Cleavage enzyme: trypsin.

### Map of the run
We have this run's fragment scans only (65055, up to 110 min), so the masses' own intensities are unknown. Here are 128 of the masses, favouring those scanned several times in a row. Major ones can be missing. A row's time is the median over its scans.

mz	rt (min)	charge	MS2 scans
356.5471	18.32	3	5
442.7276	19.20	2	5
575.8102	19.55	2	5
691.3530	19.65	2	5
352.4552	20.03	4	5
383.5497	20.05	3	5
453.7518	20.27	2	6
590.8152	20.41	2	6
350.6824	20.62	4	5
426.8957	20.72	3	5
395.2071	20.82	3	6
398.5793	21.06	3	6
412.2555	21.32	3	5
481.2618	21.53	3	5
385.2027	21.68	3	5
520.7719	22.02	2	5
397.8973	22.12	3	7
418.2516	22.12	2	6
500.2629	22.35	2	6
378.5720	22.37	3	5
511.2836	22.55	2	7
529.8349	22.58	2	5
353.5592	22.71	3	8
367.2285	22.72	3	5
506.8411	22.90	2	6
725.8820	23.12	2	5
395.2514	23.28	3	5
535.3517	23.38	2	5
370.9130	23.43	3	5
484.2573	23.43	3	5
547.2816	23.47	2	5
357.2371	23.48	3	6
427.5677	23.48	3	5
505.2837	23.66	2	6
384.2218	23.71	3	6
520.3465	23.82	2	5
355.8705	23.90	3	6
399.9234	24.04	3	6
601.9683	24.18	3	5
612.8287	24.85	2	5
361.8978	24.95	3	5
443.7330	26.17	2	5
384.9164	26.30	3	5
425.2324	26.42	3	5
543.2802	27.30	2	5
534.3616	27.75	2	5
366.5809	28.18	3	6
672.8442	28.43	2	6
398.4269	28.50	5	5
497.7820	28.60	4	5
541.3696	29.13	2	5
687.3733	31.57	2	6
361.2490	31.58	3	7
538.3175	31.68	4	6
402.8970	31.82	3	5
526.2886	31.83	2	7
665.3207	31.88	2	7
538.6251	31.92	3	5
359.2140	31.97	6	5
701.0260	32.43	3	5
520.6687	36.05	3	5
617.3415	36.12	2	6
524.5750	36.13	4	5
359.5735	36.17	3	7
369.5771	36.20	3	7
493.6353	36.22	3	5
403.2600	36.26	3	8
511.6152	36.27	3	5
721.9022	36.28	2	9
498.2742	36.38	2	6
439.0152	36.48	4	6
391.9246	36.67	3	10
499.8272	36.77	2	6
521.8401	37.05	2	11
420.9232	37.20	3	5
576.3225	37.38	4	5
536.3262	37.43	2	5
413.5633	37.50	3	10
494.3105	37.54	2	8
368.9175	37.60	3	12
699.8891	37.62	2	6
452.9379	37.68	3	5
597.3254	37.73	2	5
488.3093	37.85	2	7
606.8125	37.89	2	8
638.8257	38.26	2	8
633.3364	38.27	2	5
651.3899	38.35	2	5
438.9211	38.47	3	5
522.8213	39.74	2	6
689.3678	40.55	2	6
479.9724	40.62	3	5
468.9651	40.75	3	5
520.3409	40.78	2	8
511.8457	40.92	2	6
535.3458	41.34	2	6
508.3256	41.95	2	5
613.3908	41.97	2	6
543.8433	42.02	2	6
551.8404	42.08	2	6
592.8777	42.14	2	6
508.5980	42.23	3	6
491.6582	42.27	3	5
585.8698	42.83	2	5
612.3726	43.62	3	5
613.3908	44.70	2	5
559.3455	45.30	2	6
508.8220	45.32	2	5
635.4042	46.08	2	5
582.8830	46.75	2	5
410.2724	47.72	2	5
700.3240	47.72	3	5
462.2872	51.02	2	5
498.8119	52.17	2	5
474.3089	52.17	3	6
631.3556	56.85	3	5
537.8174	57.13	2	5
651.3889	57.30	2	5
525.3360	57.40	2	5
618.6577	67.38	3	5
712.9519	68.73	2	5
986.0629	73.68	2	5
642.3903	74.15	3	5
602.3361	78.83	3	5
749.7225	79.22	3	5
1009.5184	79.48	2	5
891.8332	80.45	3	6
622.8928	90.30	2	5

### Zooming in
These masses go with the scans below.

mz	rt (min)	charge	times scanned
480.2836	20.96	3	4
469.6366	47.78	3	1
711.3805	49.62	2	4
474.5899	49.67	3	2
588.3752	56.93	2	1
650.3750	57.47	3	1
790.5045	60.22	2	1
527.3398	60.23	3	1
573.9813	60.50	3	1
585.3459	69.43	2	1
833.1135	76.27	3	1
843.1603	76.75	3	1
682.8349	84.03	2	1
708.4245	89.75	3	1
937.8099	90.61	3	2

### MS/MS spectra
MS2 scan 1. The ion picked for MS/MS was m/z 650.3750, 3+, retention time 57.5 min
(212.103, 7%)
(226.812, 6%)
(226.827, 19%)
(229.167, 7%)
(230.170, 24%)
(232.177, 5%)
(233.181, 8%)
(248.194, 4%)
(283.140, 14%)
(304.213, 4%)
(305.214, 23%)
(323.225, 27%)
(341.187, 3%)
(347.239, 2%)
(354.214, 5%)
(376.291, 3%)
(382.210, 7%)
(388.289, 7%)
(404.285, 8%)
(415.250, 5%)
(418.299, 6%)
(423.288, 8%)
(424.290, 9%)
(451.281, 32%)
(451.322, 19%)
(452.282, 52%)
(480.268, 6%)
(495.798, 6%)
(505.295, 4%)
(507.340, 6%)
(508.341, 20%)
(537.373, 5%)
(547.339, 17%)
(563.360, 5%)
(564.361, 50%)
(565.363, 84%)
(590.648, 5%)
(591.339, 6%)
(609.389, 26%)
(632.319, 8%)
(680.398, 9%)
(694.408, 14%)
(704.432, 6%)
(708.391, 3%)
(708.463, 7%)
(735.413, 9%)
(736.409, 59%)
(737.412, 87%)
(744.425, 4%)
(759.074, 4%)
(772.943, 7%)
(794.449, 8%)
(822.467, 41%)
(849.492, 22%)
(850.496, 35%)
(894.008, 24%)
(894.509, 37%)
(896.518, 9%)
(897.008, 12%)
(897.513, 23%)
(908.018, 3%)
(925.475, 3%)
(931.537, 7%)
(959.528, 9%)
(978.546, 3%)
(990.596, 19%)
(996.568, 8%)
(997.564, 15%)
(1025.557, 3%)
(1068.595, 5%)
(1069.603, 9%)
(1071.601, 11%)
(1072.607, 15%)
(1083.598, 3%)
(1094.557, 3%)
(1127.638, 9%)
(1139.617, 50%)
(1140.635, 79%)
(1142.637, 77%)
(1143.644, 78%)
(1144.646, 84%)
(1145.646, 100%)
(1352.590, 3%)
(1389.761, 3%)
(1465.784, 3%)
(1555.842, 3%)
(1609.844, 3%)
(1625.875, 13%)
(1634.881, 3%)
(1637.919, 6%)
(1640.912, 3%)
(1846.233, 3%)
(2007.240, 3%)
Interpreted peaks:
y1 +K[TMTpro]	451.322
y2 +G	508.341
y3 +T	609.389
y4 +V	708.463
y8	990.596
y8 2+	495.798
y9 +H	1127.638
b1 +[TMTpro]-L	418.299
b2 +E	547.339
b3 +F	694.408
b4 +Q	822.467
b5 +H	959.528
b5 2+	480.268
a5	931.537
whole tag	305.214
Interpretation: [TMTpro]-LEFQHPGGAVTGK[TMTpro]
Confidence: 90%

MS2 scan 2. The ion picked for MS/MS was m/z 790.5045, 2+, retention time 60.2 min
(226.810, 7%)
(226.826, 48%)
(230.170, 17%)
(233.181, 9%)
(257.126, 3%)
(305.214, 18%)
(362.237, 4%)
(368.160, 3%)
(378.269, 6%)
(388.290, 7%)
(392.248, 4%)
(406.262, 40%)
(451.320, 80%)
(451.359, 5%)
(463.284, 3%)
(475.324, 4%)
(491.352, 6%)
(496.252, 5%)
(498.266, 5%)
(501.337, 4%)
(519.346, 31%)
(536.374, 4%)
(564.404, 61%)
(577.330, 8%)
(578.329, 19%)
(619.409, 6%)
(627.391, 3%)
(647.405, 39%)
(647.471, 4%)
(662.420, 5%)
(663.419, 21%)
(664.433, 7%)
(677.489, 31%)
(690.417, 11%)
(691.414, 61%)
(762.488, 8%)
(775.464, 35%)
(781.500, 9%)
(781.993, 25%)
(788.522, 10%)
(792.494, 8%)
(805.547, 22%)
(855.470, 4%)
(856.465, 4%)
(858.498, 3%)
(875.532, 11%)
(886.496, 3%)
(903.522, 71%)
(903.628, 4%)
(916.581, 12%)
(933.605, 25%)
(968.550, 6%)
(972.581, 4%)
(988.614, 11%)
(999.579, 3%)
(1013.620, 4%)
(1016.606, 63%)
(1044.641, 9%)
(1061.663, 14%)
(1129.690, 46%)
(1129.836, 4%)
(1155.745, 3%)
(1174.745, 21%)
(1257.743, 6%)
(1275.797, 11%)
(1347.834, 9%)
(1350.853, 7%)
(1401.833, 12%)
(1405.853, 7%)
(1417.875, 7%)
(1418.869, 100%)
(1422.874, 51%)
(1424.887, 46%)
Interpreted peaks:
y1 +K[TMTpro]	451.320
y2 +I	564.404
y3 +I	677.489
y4 +Q	805.547
y5 +Q	933.605
y6 +Q	1061.663
y7 +L	1174.745
b1 +[TMTpro]-T	406.262
b2 +L	519.346
b3 +Q	647.405
b4 +Q	775.464
b5 +Q	903.522
b6 +I	1016.606
b7 +I	1129.690
y4-NH3	788.522
y5-NH3	916.581
y6-NH3	1044.641
b2-H2O	501.337
b5-NH3	886.496
b6-NH3	999.579
a1	378.269
a2	491.352
a3	619.409
a5	875.532
a6	988.614
parent-H2O 2+	781.500
parent-NH3 2+	781.993
QQ internal	257.126
LQQQ internal	498.266
whole tag	305.214
Interpretation: [TMTpro]-TLQQQIIK[TMTpro]
Confidence: 99%

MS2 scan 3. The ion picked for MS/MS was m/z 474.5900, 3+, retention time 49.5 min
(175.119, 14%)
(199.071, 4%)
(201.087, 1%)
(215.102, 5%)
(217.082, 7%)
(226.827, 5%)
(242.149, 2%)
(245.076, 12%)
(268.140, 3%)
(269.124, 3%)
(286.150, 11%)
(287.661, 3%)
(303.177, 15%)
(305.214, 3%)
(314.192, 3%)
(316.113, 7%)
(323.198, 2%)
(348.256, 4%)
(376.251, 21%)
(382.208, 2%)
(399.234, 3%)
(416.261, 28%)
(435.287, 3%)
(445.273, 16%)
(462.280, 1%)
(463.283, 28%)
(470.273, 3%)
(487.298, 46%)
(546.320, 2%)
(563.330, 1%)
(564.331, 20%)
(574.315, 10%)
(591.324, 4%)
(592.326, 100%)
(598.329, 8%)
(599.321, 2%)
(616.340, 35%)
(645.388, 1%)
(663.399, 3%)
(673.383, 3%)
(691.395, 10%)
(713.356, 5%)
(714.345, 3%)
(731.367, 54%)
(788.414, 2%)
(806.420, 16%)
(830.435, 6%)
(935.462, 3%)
Interpreted peaks:
y1 +R	175.119
y2 +Q	303.177
y3 +L	416.261
y4 +A	487.298
y5 +E	616.340
y6 +D	731.367
y7 +V	830.435
b1 +[TMTpro]-A	376.251
b2 +S	463.283
b3 +E	592.326
b4 +V	691.395
b5 +D	806.420
b6 +E	935.462
y2-NH3	286.150
y3-NH3	399.234
y4-NH3	470.273
y5-H2O	598.329
y6-H2O	713.356
y6-NH3	714.345
b2-H2O	445.273
b3-H2O	574.315
b4-H2O	673.383
b5-H2O	788.414
a1	348.256
a2	435.287
a3	564.331
a4	663.399
SE-H2O internal	199.071
EA internal	201.087
VD internal	215.102
SE internal	217.082
LQ internal	242.149
DE internal	245.076
DEA internal	316.113
whole tag	305.214
Interpretation: [TMTpro]-ASEVDEALQR
Confidence: 99%

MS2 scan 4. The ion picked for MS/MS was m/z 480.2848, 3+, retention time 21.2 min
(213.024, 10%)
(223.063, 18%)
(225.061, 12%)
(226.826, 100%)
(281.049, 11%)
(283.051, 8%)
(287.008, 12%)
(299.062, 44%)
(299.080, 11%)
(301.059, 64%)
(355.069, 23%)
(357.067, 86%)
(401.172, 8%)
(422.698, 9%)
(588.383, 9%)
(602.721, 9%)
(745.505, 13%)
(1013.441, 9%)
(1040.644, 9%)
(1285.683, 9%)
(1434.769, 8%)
Interpreted peaks: -
Interpretation: unassigned

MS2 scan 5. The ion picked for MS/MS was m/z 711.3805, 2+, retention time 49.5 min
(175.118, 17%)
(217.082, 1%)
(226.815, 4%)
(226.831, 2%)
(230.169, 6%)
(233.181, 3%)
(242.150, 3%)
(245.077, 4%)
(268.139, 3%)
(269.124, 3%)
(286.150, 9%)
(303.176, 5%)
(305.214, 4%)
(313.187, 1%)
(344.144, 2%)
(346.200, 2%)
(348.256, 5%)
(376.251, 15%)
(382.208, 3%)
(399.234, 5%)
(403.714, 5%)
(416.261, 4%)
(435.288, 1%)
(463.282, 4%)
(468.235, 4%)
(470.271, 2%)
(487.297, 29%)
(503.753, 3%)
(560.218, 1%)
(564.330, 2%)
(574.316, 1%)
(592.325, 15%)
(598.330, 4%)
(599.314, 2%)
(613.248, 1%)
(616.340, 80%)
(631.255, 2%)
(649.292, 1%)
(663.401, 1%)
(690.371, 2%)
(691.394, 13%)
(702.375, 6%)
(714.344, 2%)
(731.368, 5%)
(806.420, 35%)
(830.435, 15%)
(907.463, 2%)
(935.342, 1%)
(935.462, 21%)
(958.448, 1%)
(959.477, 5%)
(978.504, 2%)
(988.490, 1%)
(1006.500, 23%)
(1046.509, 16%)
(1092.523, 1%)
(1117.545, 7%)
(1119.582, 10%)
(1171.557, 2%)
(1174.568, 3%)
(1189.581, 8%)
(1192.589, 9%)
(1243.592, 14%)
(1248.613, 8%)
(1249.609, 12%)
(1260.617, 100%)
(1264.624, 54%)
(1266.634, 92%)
Same neutral mass as scan 3, at another charge and at about the same time. The peaks in common include that scan's b6, y1, y2, y3, y4, y5, y6 and y7.
Interpreted peaks:
y1 +R	175.118
y2 +Q	303.176
y3 +L	416.261
y4 +A	487.297
y5 +E	616.340
y6 +D	731.368
y7 +V	830.435
y8 +E	959.477
y9 +S	1046.509
b1 +[TMTpro]-A	376.251
b2 +S	463.282
b3 +E	592.325
b4 +V	691.394
b5 +D	806.420
b6 +E	935.462
b7 +A	1006.500
b8 +L	1119.582
y2-NH3	286.150
y3-NH3	399.234
y4-NH3	470.271
y5-H2O	598.330
y5-NH3	599.314
y6-NH3	714.344
b3-H2O	574.316
b7-H2O	988.490
a1	348.256
a2	435.288
a3	564.330
a4	663.401
a6	907.463
a7	978.504
parent-H2O 2+	702.375
SE internal	217.082
LQ internal	242.150
DE internal	245.077
ALQ internal	313.187
EVD internal	344.144
whole tag	305.214
Interpretation: [TMTpro]-ASEVDEALQR
Confidence: 99%

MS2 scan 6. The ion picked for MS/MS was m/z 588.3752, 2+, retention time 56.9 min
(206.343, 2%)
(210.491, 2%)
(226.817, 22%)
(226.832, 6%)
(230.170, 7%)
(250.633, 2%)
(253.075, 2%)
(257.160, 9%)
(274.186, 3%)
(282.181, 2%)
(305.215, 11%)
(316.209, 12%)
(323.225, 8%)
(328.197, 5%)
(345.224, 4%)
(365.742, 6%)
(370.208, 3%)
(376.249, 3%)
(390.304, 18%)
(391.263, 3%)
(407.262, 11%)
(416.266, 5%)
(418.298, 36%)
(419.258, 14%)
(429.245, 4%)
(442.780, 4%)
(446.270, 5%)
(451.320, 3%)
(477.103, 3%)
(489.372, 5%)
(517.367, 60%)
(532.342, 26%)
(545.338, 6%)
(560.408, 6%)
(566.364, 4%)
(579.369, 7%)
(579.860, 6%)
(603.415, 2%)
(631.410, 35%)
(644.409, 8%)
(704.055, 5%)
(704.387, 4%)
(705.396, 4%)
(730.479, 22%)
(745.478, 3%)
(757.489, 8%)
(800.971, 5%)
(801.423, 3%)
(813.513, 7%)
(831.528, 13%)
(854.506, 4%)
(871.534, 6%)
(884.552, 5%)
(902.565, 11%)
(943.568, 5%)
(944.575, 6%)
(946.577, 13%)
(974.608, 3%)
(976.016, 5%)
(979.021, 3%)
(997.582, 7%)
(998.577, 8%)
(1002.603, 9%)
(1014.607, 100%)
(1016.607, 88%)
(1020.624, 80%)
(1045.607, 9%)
Interpreted peaks:
y2 +VR	274.186
y3 +A	345.224
y4 +T	446.270
y5 +V	545.338
y6 +V	644.409
y7 +L	757.489
b1 +[TMTpro]-N	419.258
b2 +L	532.342
b3 +V	631.410
b4 +V	730.479
b5 +T	831.528
b6 +A	902.565
y2-NH3	257.160
y3-NH3	328.197
y4-NH3	429.245
b5-H2O	813.513
b6-H2O	884.552
a1	391.263
a3	603.415
parent-H2O 2+	579.369
parent-NH3 2+	579.860
whole tag	305.215
Interpretation: [TMTpro]-NLVVTAVR
Confidence: 99%

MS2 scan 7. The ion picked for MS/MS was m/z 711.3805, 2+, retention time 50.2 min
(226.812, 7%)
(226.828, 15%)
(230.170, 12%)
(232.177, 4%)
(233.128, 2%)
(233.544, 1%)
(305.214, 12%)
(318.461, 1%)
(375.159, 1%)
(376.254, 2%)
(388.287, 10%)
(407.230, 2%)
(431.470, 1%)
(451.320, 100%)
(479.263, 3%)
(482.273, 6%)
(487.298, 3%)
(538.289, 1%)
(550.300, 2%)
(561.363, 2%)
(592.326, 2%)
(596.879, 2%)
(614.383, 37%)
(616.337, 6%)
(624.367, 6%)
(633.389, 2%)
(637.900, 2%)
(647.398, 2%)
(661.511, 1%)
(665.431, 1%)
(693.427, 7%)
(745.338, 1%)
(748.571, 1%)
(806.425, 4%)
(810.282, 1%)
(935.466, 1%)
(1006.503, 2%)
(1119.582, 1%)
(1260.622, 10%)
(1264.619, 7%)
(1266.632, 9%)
Same precursor as scan 5. Shared peaks include scan 5's b1, b3, b5, b6, b7, b8, y4 and y5.
Interpreted peaks:
y4	487.298
y5 +E	616.337
b1 +[TMTpro]-A	376.254
b3 +SE	592.326
b5 +VD	806.425
b6 +E	935.466
b7 +A	1006.503
b8 +L	1119.582
whole tag	305.214
Interpretation: [TMTpro]-ASEVDEALQR
Confidence: 90%

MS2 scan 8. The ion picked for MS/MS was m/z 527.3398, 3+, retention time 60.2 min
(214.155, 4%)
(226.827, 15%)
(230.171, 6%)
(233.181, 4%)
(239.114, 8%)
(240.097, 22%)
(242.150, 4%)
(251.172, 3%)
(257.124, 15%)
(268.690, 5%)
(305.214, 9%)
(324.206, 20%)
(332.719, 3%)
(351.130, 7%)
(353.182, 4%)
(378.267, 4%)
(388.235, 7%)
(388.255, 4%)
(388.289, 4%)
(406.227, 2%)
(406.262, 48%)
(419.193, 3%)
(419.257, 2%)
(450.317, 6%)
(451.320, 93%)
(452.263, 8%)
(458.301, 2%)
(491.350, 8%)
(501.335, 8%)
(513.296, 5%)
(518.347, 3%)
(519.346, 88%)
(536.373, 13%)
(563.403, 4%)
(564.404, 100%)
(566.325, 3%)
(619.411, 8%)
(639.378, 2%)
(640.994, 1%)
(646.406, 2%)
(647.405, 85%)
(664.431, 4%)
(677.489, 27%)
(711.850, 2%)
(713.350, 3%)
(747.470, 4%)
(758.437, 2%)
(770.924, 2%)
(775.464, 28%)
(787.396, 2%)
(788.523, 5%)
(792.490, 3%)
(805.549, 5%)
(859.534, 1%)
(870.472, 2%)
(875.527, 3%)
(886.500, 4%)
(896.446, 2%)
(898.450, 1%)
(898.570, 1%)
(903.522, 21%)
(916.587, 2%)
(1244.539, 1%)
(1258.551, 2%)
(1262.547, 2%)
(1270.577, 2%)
The same neutral mass as scan 2, at another charge and at about the same time. Shared peaks include scan 2's b2, b3, b4, b5, y1, y2, y3 and y4.
Interpreted peaks:
y1 +K[TMTpro]	451.320
y2 +I	564.404
y3 +I	677.489
y4 +Q	805.549
b1 +[TMTpro]-T	406.262
b2 +L	519.346
b3 +Q	647.405
b4 +Q	775.464
b5 +Q	903.522
y4-NH3	788.523
y5-NH3	916.587
b2-H2O	501.335
b4-NH3	758.437
b5-NH3	886.500
a1	378.267
a2	491.350
a3	619.411
a4	747.470
a5	875.527
LQ-CO internal	214.155
LQ internal	242.150
QQ internal	257.124
whole tag	305.214
Interpretation: [TMTpro]-TLQQQIIK[TMTpro]
Confidence: 99%

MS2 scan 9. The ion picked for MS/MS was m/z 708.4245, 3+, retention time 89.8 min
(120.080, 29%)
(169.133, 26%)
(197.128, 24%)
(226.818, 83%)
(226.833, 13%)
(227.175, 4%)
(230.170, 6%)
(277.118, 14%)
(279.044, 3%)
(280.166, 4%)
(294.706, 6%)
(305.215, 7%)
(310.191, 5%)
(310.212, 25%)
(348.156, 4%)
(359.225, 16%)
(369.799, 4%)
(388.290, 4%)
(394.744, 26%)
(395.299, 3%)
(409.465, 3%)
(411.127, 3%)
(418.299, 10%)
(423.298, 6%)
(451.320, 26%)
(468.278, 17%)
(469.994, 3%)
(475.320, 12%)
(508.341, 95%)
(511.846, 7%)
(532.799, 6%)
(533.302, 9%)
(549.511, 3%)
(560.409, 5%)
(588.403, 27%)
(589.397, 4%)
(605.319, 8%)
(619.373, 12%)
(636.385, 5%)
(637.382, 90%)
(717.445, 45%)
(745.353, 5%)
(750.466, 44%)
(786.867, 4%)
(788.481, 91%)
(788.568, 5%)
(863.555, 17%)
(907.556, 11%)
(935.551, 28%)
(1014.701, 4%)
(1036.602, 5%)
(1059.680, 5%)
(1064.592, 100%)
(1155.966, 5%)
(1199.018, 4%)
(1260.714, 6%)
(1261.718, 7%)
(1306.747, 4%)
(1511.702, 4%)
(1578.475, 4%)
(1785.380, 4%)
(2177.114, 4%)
Interpreted peaks:
y1 +K[TMTpro]	451.320
y2 +G	508.341
y3 +E	637.382
y4 +I	750.466
y5 +L	863.555
y7 +PV	1059.680
b1 +[TMTpro]-L	418.299
b2 +G	475.320
b3 +I	588.403
b4 +Q[Deamidated]	717.445
b5 +A	788.481
b6 +F	935.551
b7 +E	1064.592
b9 +PV	1260.714
y3-H2O	619.373
y3-H2O 2+	310.191
a3	560.409
a6	907.556
a7	1036.602
PV-CO internal	169.133
PV internal	197.128
LI internal	227.175
FE internal	277.118
PVL internal	310.212
Q[Deamidated]AF internal	348.156
PVLI internal	423.298
imm. F	120.080
whole tag	305.215
b9 isotope	1261.718
Interpretation: [TMTpro]-LGIQ[Deamidated]AFEPVLIEGK[TMTpro]
Confidence: 99%

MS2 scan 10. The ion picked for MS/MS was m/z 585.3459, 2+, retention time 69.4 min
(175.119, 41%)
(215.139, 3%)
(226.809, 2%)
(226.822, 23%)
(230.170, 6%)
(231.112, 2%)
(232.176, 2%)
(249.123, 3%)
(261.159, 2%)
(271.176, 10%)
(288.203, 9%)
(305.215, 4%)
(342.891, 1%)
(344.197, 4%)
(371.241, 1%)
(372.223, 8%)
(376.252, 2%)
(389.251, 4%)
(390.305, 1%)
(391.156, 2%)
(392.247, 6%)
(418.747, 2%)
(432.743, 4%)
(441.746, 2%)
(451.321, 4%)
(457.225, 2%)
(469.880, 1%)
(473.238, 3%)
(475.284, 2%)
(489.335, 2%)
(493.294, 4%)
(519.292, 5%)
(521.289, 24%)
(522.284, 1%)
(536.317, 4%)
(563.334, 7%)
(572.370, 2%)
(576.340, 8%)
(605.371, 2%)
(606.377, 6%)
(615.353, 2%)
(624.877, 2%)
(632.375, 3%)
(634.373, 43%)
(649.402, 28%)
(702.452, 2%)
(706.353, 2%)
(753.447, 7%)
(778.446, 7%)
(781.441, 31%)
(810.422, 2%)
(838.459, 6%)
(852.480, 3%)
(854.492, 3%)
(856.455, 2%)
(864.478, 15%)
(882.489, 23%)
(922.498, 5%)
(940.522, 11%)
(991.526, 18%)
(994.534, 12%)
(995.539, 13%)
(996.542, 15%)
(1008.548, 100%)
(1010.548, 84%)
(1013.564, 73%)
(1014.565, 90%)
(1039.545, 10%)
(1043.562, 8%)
Interpreted peaks:
y1 +R	175.119
y2 +L	288.203
y3 +T	389.251
y4 +F	536.317
y5 +L	649.402
y6 +E	778.446
b1 +[TMTpro]-S	392.247
b2 +E	521.289
b3 +L	634.373
b4 +F	781.441
b5 +T	882.489
y2-NH3	271.176
y3-H2O	371.241
y3-NH3	372.223
y4-NH3	519.292
y5-NH3	632.375
b5-H2O	864.478
a2	493.294
a3	606.377
a4	753.447
a5	854.492
parent-H2O 2+	576.340
whole tag	305.215
Interpretation: [TMTpro]-SELFTLR
Confidence: 99%

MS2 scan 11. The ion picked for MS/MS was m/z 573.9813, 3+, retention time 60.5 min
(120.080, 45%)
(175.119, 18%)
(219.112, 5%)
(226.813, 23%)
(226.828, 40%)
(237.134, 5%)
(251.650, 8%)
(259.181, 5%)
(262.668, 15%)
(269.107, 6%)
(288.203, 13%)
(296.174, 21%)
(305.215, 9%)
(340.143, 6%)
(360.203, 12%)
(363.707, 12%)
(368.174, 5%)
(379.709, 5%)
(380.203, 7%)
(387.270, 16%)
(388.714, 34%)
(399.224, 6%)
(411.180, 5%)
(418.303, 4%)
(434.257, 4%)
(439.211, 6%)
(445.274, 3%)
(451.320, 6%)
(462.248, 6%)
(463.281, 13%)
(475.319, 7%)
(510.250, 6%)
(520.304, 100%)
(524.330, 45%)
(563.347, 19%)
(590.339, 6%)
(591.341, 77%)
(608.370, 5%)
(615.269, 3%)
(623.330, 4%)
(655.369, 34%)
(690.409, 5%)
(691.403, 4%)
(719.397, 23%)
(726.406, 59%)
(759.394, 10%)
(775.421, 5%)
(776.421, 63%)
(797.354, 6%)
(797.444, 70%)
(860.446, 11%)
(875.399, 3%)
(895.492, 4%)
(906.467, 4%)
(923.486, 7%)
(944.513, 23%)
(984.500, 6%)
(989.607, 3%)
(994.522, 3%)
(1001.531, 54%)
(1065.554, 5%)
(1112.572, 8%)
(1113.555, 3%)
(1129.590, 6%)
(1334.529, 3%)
Interpreted peaks:
y1 +R	175.119
y2 +L	288.203
y3 +V	387.270
y4 +H	524.330
y4 2+	262.668
y5 +M	655.369
y6 +A	726.406
y6 2+	363.707
y7 +A	797.444
y7 2+	399.224
y8 +F	944.513
y9 +G	1001.531
y10 +Q	1129.590
b2 +[TMTpro]-GT	463.281
b3 +G	520.304
b4 +A	591.341
b5 +Q	719.397
b6 +G	776.421
b7 +F	923.486
b8 +A	994.522
b9 +A	1065.554
y9-NH3	984.500
y10-NH3	1112.572
b2-H2O	445.274
b6-NH3	759.394
b7-NH3	906.467
a4	563.347
a5	691.403
a7	895.492
FA internal	219.112
HV internal	237.134
MH internal	269.107
AMH internal	340.143
MHV internal	368.174
AAMH internal	411.180
AMHV internal	439.211
imm. F	120.080
whole tag	305.215
Interpretation: [TMTpro]-GTGAQGFAAMHVLR
Confidence: 99%

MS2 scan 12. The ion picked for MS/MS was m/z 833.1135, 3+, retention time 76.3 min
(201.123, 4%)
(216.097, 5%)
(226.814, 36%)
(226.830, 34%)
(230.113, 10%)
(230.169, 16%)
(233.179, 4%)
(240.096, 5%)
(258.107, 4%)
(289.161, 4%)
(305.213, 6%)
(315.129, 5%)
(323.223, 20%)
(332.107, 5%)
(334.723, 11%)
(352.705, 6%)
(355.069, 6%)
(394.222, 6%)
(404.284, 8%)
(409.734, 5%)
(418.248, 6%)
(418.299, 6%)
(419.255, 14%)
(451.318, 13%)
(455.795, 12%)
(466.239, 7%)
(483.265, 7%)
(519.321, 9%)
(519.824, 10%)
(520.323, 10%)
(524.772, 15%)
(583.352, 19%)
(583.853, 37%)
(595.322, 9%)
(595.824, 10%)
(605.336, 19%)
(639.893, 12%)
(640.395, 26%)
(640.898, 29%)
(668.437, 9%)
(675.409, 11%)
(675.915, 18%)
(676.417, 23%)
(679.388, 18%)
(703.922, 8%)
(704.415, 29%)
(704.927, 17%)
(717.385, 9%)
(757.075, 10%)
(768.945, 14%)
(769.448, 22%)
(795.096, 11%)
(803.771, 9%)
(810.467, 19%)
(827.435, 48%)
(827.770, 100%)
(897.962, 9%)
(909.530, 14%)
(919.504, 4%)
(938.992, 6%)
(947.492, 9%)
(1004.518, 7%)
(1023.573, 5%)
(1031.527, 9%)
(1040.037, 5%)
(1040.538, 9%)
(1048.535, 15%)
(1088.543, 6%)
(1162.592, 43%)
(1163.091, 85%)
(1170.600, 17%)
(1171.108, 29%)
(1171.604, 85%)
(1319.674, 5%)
Interpreted peaks:
y2 +PN	230.113
y4 +PR	483.265
y6 +PV	679.388
y7 2+ +R	418.248
y11 2+	595.322
y18 2+	1040.037
b1 +[TMTpro]-N	419.255
b2 +W	605.336
b3 +V	704.415
b5 +TN	919.504
b6 +E	1048.535
y4-NH3	466.239
y7-NH3 2+	409.734
y8-NH3	947.492
y9-NH3	1004.518
y12-NH3	1319.674
b6-NH3	1031.527
a3	676.417
parent-NH3 3+	827.435
AGE-H2O internal	240.096
AGE internal	258.107
whole tag	305.213
y11 2+ isotope	595.824
parent-NH3 3+ isotope	827.770
y18 2+ isotope	1040.538
Interpretation: [TMTpro]-NWVTNELFPAGERPVPRPN
Confidence: 99%

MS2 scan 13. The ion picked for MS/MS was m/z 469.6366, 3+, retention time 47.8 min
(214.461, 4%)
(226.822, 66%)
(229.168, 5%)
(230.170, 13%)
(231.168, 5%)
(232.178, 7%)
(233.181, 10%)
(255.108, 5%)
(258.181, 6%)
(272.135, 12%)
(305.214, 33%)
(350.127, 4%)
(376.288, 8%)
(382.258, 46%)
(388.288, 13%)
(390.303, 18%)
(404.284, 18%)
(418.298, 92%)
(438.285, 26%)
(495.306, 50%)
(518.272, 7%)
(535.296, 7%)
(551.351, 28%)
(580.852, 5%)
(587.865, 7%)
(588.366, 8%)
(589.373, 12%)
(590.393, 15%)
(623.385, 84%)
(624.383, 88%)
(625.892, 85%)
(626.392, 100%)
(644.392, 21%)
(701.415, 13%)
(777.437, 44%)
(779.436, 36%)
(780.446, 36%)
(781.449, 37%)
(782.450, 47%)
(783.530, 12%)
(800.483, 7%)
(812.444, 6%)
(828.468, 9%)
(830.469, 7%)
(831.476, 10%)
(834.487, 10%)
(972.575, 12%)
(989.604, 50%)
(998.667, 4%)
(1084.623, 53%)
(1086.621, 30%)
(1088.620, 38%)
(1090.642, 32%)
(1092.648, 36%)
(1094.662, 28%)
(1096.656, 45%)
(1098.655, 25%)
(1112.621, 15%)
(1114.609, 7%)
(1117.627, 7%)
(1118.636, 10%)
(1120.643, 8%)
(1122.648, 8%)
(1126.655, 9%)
Interpreted peaks:
y4 2+	382.258
y6 +PE	989.604
y6 2+	495.306
b1 +[TMTpro]-L	418.298
b3 +PE	644.392
b4 +G	701.415
b5 +V	800.483
y2-NH3	590.393
y6-NH3	972.575
a1	390.303
whole tag	305.214
Interpretation: [TMTpro]-LPEGVK[TMTpro]R
Confidence: 50%

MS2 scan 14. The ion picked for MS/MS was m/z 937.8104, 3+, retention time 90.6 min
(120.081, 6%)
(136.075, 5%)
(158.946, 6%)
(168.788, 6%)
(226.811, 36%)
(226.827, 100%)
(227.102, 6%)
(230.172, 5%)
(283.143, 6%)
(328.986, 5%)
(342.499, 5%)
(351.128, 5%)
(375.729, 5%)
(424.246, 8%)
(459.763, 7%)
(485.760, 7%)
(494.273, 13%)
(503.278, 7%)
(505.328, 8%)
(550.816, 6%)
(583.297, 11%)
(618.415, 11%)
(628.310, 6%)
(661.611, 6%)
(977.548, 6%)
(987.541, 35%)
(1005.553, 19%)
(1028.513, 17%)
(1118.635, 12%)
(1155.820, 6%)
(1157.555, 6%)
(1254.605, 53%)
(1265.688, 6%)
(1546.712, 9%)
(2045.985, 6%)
Interpreted peaks:
y5	583.297
y10	1028.513
y11 +E	1157.555
y12 +P	1254.605
y14 +YE	1546.712
b2 +[TMTpro]-LS	505.328
b3 +L	618.415
b7	1005.553
b8 +L	1118.635
b7-H2O	987.541
EP internal	227.102
imm. F	120.081
imm. Y	136.075
Interpretation: [TMTpro]-LSLNDASLFYEPESSSALGFGFR
Confidence: 90%

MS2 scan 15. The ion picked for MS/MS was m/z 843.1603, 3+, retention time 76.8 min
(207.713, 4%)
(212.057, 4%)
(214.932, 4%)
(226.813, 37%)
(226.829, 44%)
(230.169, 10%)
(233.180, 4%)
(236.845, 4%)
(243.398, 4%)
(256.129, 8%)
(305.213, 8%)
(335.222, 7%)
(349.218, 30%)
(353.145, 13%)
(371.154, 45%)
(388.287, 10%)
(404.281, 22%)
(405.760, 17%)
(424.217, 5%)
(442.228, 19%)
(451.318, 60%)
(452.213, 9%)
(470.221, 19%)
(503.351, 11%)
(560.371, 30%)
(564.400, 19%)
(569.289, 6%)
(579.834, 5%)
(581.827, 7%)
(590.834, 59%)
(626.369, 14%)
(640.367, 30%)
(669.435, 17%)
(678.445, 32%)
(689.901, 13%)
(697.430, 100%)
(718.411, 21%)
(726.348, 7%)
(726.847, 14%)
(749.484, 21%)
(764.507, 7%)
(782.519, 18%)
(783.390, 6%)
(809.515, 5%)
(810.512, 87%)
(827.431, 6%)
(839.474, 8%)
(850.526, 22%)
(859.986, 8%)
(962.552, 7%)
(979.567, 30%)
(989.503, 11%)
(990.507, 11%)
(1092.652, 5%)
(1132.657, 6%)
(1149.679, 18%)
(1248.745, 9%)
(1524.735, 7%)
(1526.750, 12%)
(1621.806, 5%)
Interpreted peaks:
y1 +K[TMTpro]	451.318
y2 +L	564.400
y3 +N	678.445
y4 +A	749.484
y5 +T	850.526
y6 +E	979.567
y7 +I	1092.652
y8 +G	1149.679
y9 +V	1248.745
b1 +[TMTpro]-V	404.281
b2 +V	503.351
b3 +G	560.371
b4 +H	697.430
b4 2+	349.218
b5 +I	810.512
b5 2+	405.760
b9 2+	590.834
b10 2+ +V	640.367
b11 2+ +V	689.901
b12 2+ +G	718.411
b14 2+ +IE	839.474
y6-NH3	962.552
y8-NH3	1132.657
b9-H2O 2+	581.827
a4	669.435
a5	782.519
PGT internal	256.129
PGTD internal	371.154
PGTDV internal	470.221
PGTDVV internal	569.289
whole tag	305.213
Interpretation: [TMTpro]-VVGHIPGTDVVGIETANLK[TMTpro]
Confidence: 99%

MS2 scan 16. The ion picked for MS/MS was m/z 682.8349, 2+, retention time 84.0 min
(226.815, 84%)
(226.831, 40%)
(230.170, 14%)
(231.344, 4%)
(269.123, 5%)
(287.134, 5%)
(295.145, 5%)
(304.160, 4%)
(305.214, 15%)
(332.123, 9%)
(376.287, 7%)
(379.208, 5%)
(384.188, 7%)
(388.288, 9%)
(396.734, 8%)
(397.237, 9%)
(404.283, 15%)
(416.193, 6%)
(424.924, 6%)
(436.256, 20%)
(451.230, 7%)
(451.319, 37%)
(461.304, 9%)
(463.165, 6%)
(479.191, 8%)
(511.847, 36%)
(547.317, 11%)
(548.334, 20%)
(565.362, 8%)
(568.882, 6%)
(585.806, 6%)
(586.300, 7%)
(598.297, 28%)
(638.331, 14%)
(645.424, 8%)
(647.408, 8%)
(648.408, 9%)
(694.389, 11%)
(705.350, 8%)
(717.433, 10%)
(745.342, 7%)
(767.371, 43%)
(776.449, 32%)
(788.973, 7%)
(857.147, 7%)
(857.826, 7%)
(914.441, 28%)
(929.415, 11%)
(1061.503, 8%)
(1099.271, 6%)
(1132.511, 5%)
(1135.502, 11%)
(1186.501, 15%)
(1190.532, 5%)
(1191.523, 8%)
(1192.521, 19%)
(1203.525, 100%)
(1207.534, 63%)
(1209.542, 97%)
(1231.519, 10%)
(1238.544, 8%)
Interpreted peaks:
y2 +ER	304.160
y3 +F	451.230
y4 +F	598.297
y6 +W[Oxidation]E	929.415
b1 +[TMTpro]-M	436.256
b2 +W[Oxidation]	638.331
b3 +E	767.371
b4 +F	914.441
b5 +F	1061.503
y2-NH3	287.134
whole tag	305.214
Interpretation: [TMTpro]-MW[Oxidation]EFFER
Confidence: 50%
Other contenders: [TMTpro]-M[Oxidation]WEFFER - 45%
Localization is not certain.

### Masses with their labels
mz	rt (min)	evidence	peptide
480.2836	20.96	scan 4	unknown
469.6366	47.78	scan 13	[TMTpro]-LPEGVK[TMTpro]R (only a guess)
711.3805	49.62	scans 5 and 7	[TMTpro]-ASEVDEALQR
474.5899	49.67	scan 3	[TMTpro]-ASEVDEALQR
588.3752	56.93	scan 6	[TMTpro]-NLVVTAVR
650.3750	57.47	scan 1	[TMTpro]-LEFQHPGGAVTGK[TMTpro]
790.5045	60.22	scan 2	[TMTpro]-TLQQQIIK[TMTpro]
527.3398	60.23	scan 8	[TMTpro]-TLQQQIIK[TMTpro]
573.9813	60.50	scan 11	[TMTpro]-GTGAQGFAAMHVLR
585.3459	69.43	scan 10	[TMTpro]-SELFTLR
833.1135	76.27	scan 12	[TMTpro]-NWVTNELFPAGERPVPRPN
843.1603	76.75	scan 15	[TMTpro]-VVGHIPGTDVVGIETANLK[TMTpro]
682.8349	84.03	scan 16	[TMTpro]-MW[Oxidation]EFFER (site uncertain)
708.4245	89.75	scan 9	[TMTpro]-LGIQ[Deamidated]AFEPVLIEGK[TMTpro]
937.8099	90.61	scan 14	[TMTpro]-LSLNDASLFYEPESSSALGFGFR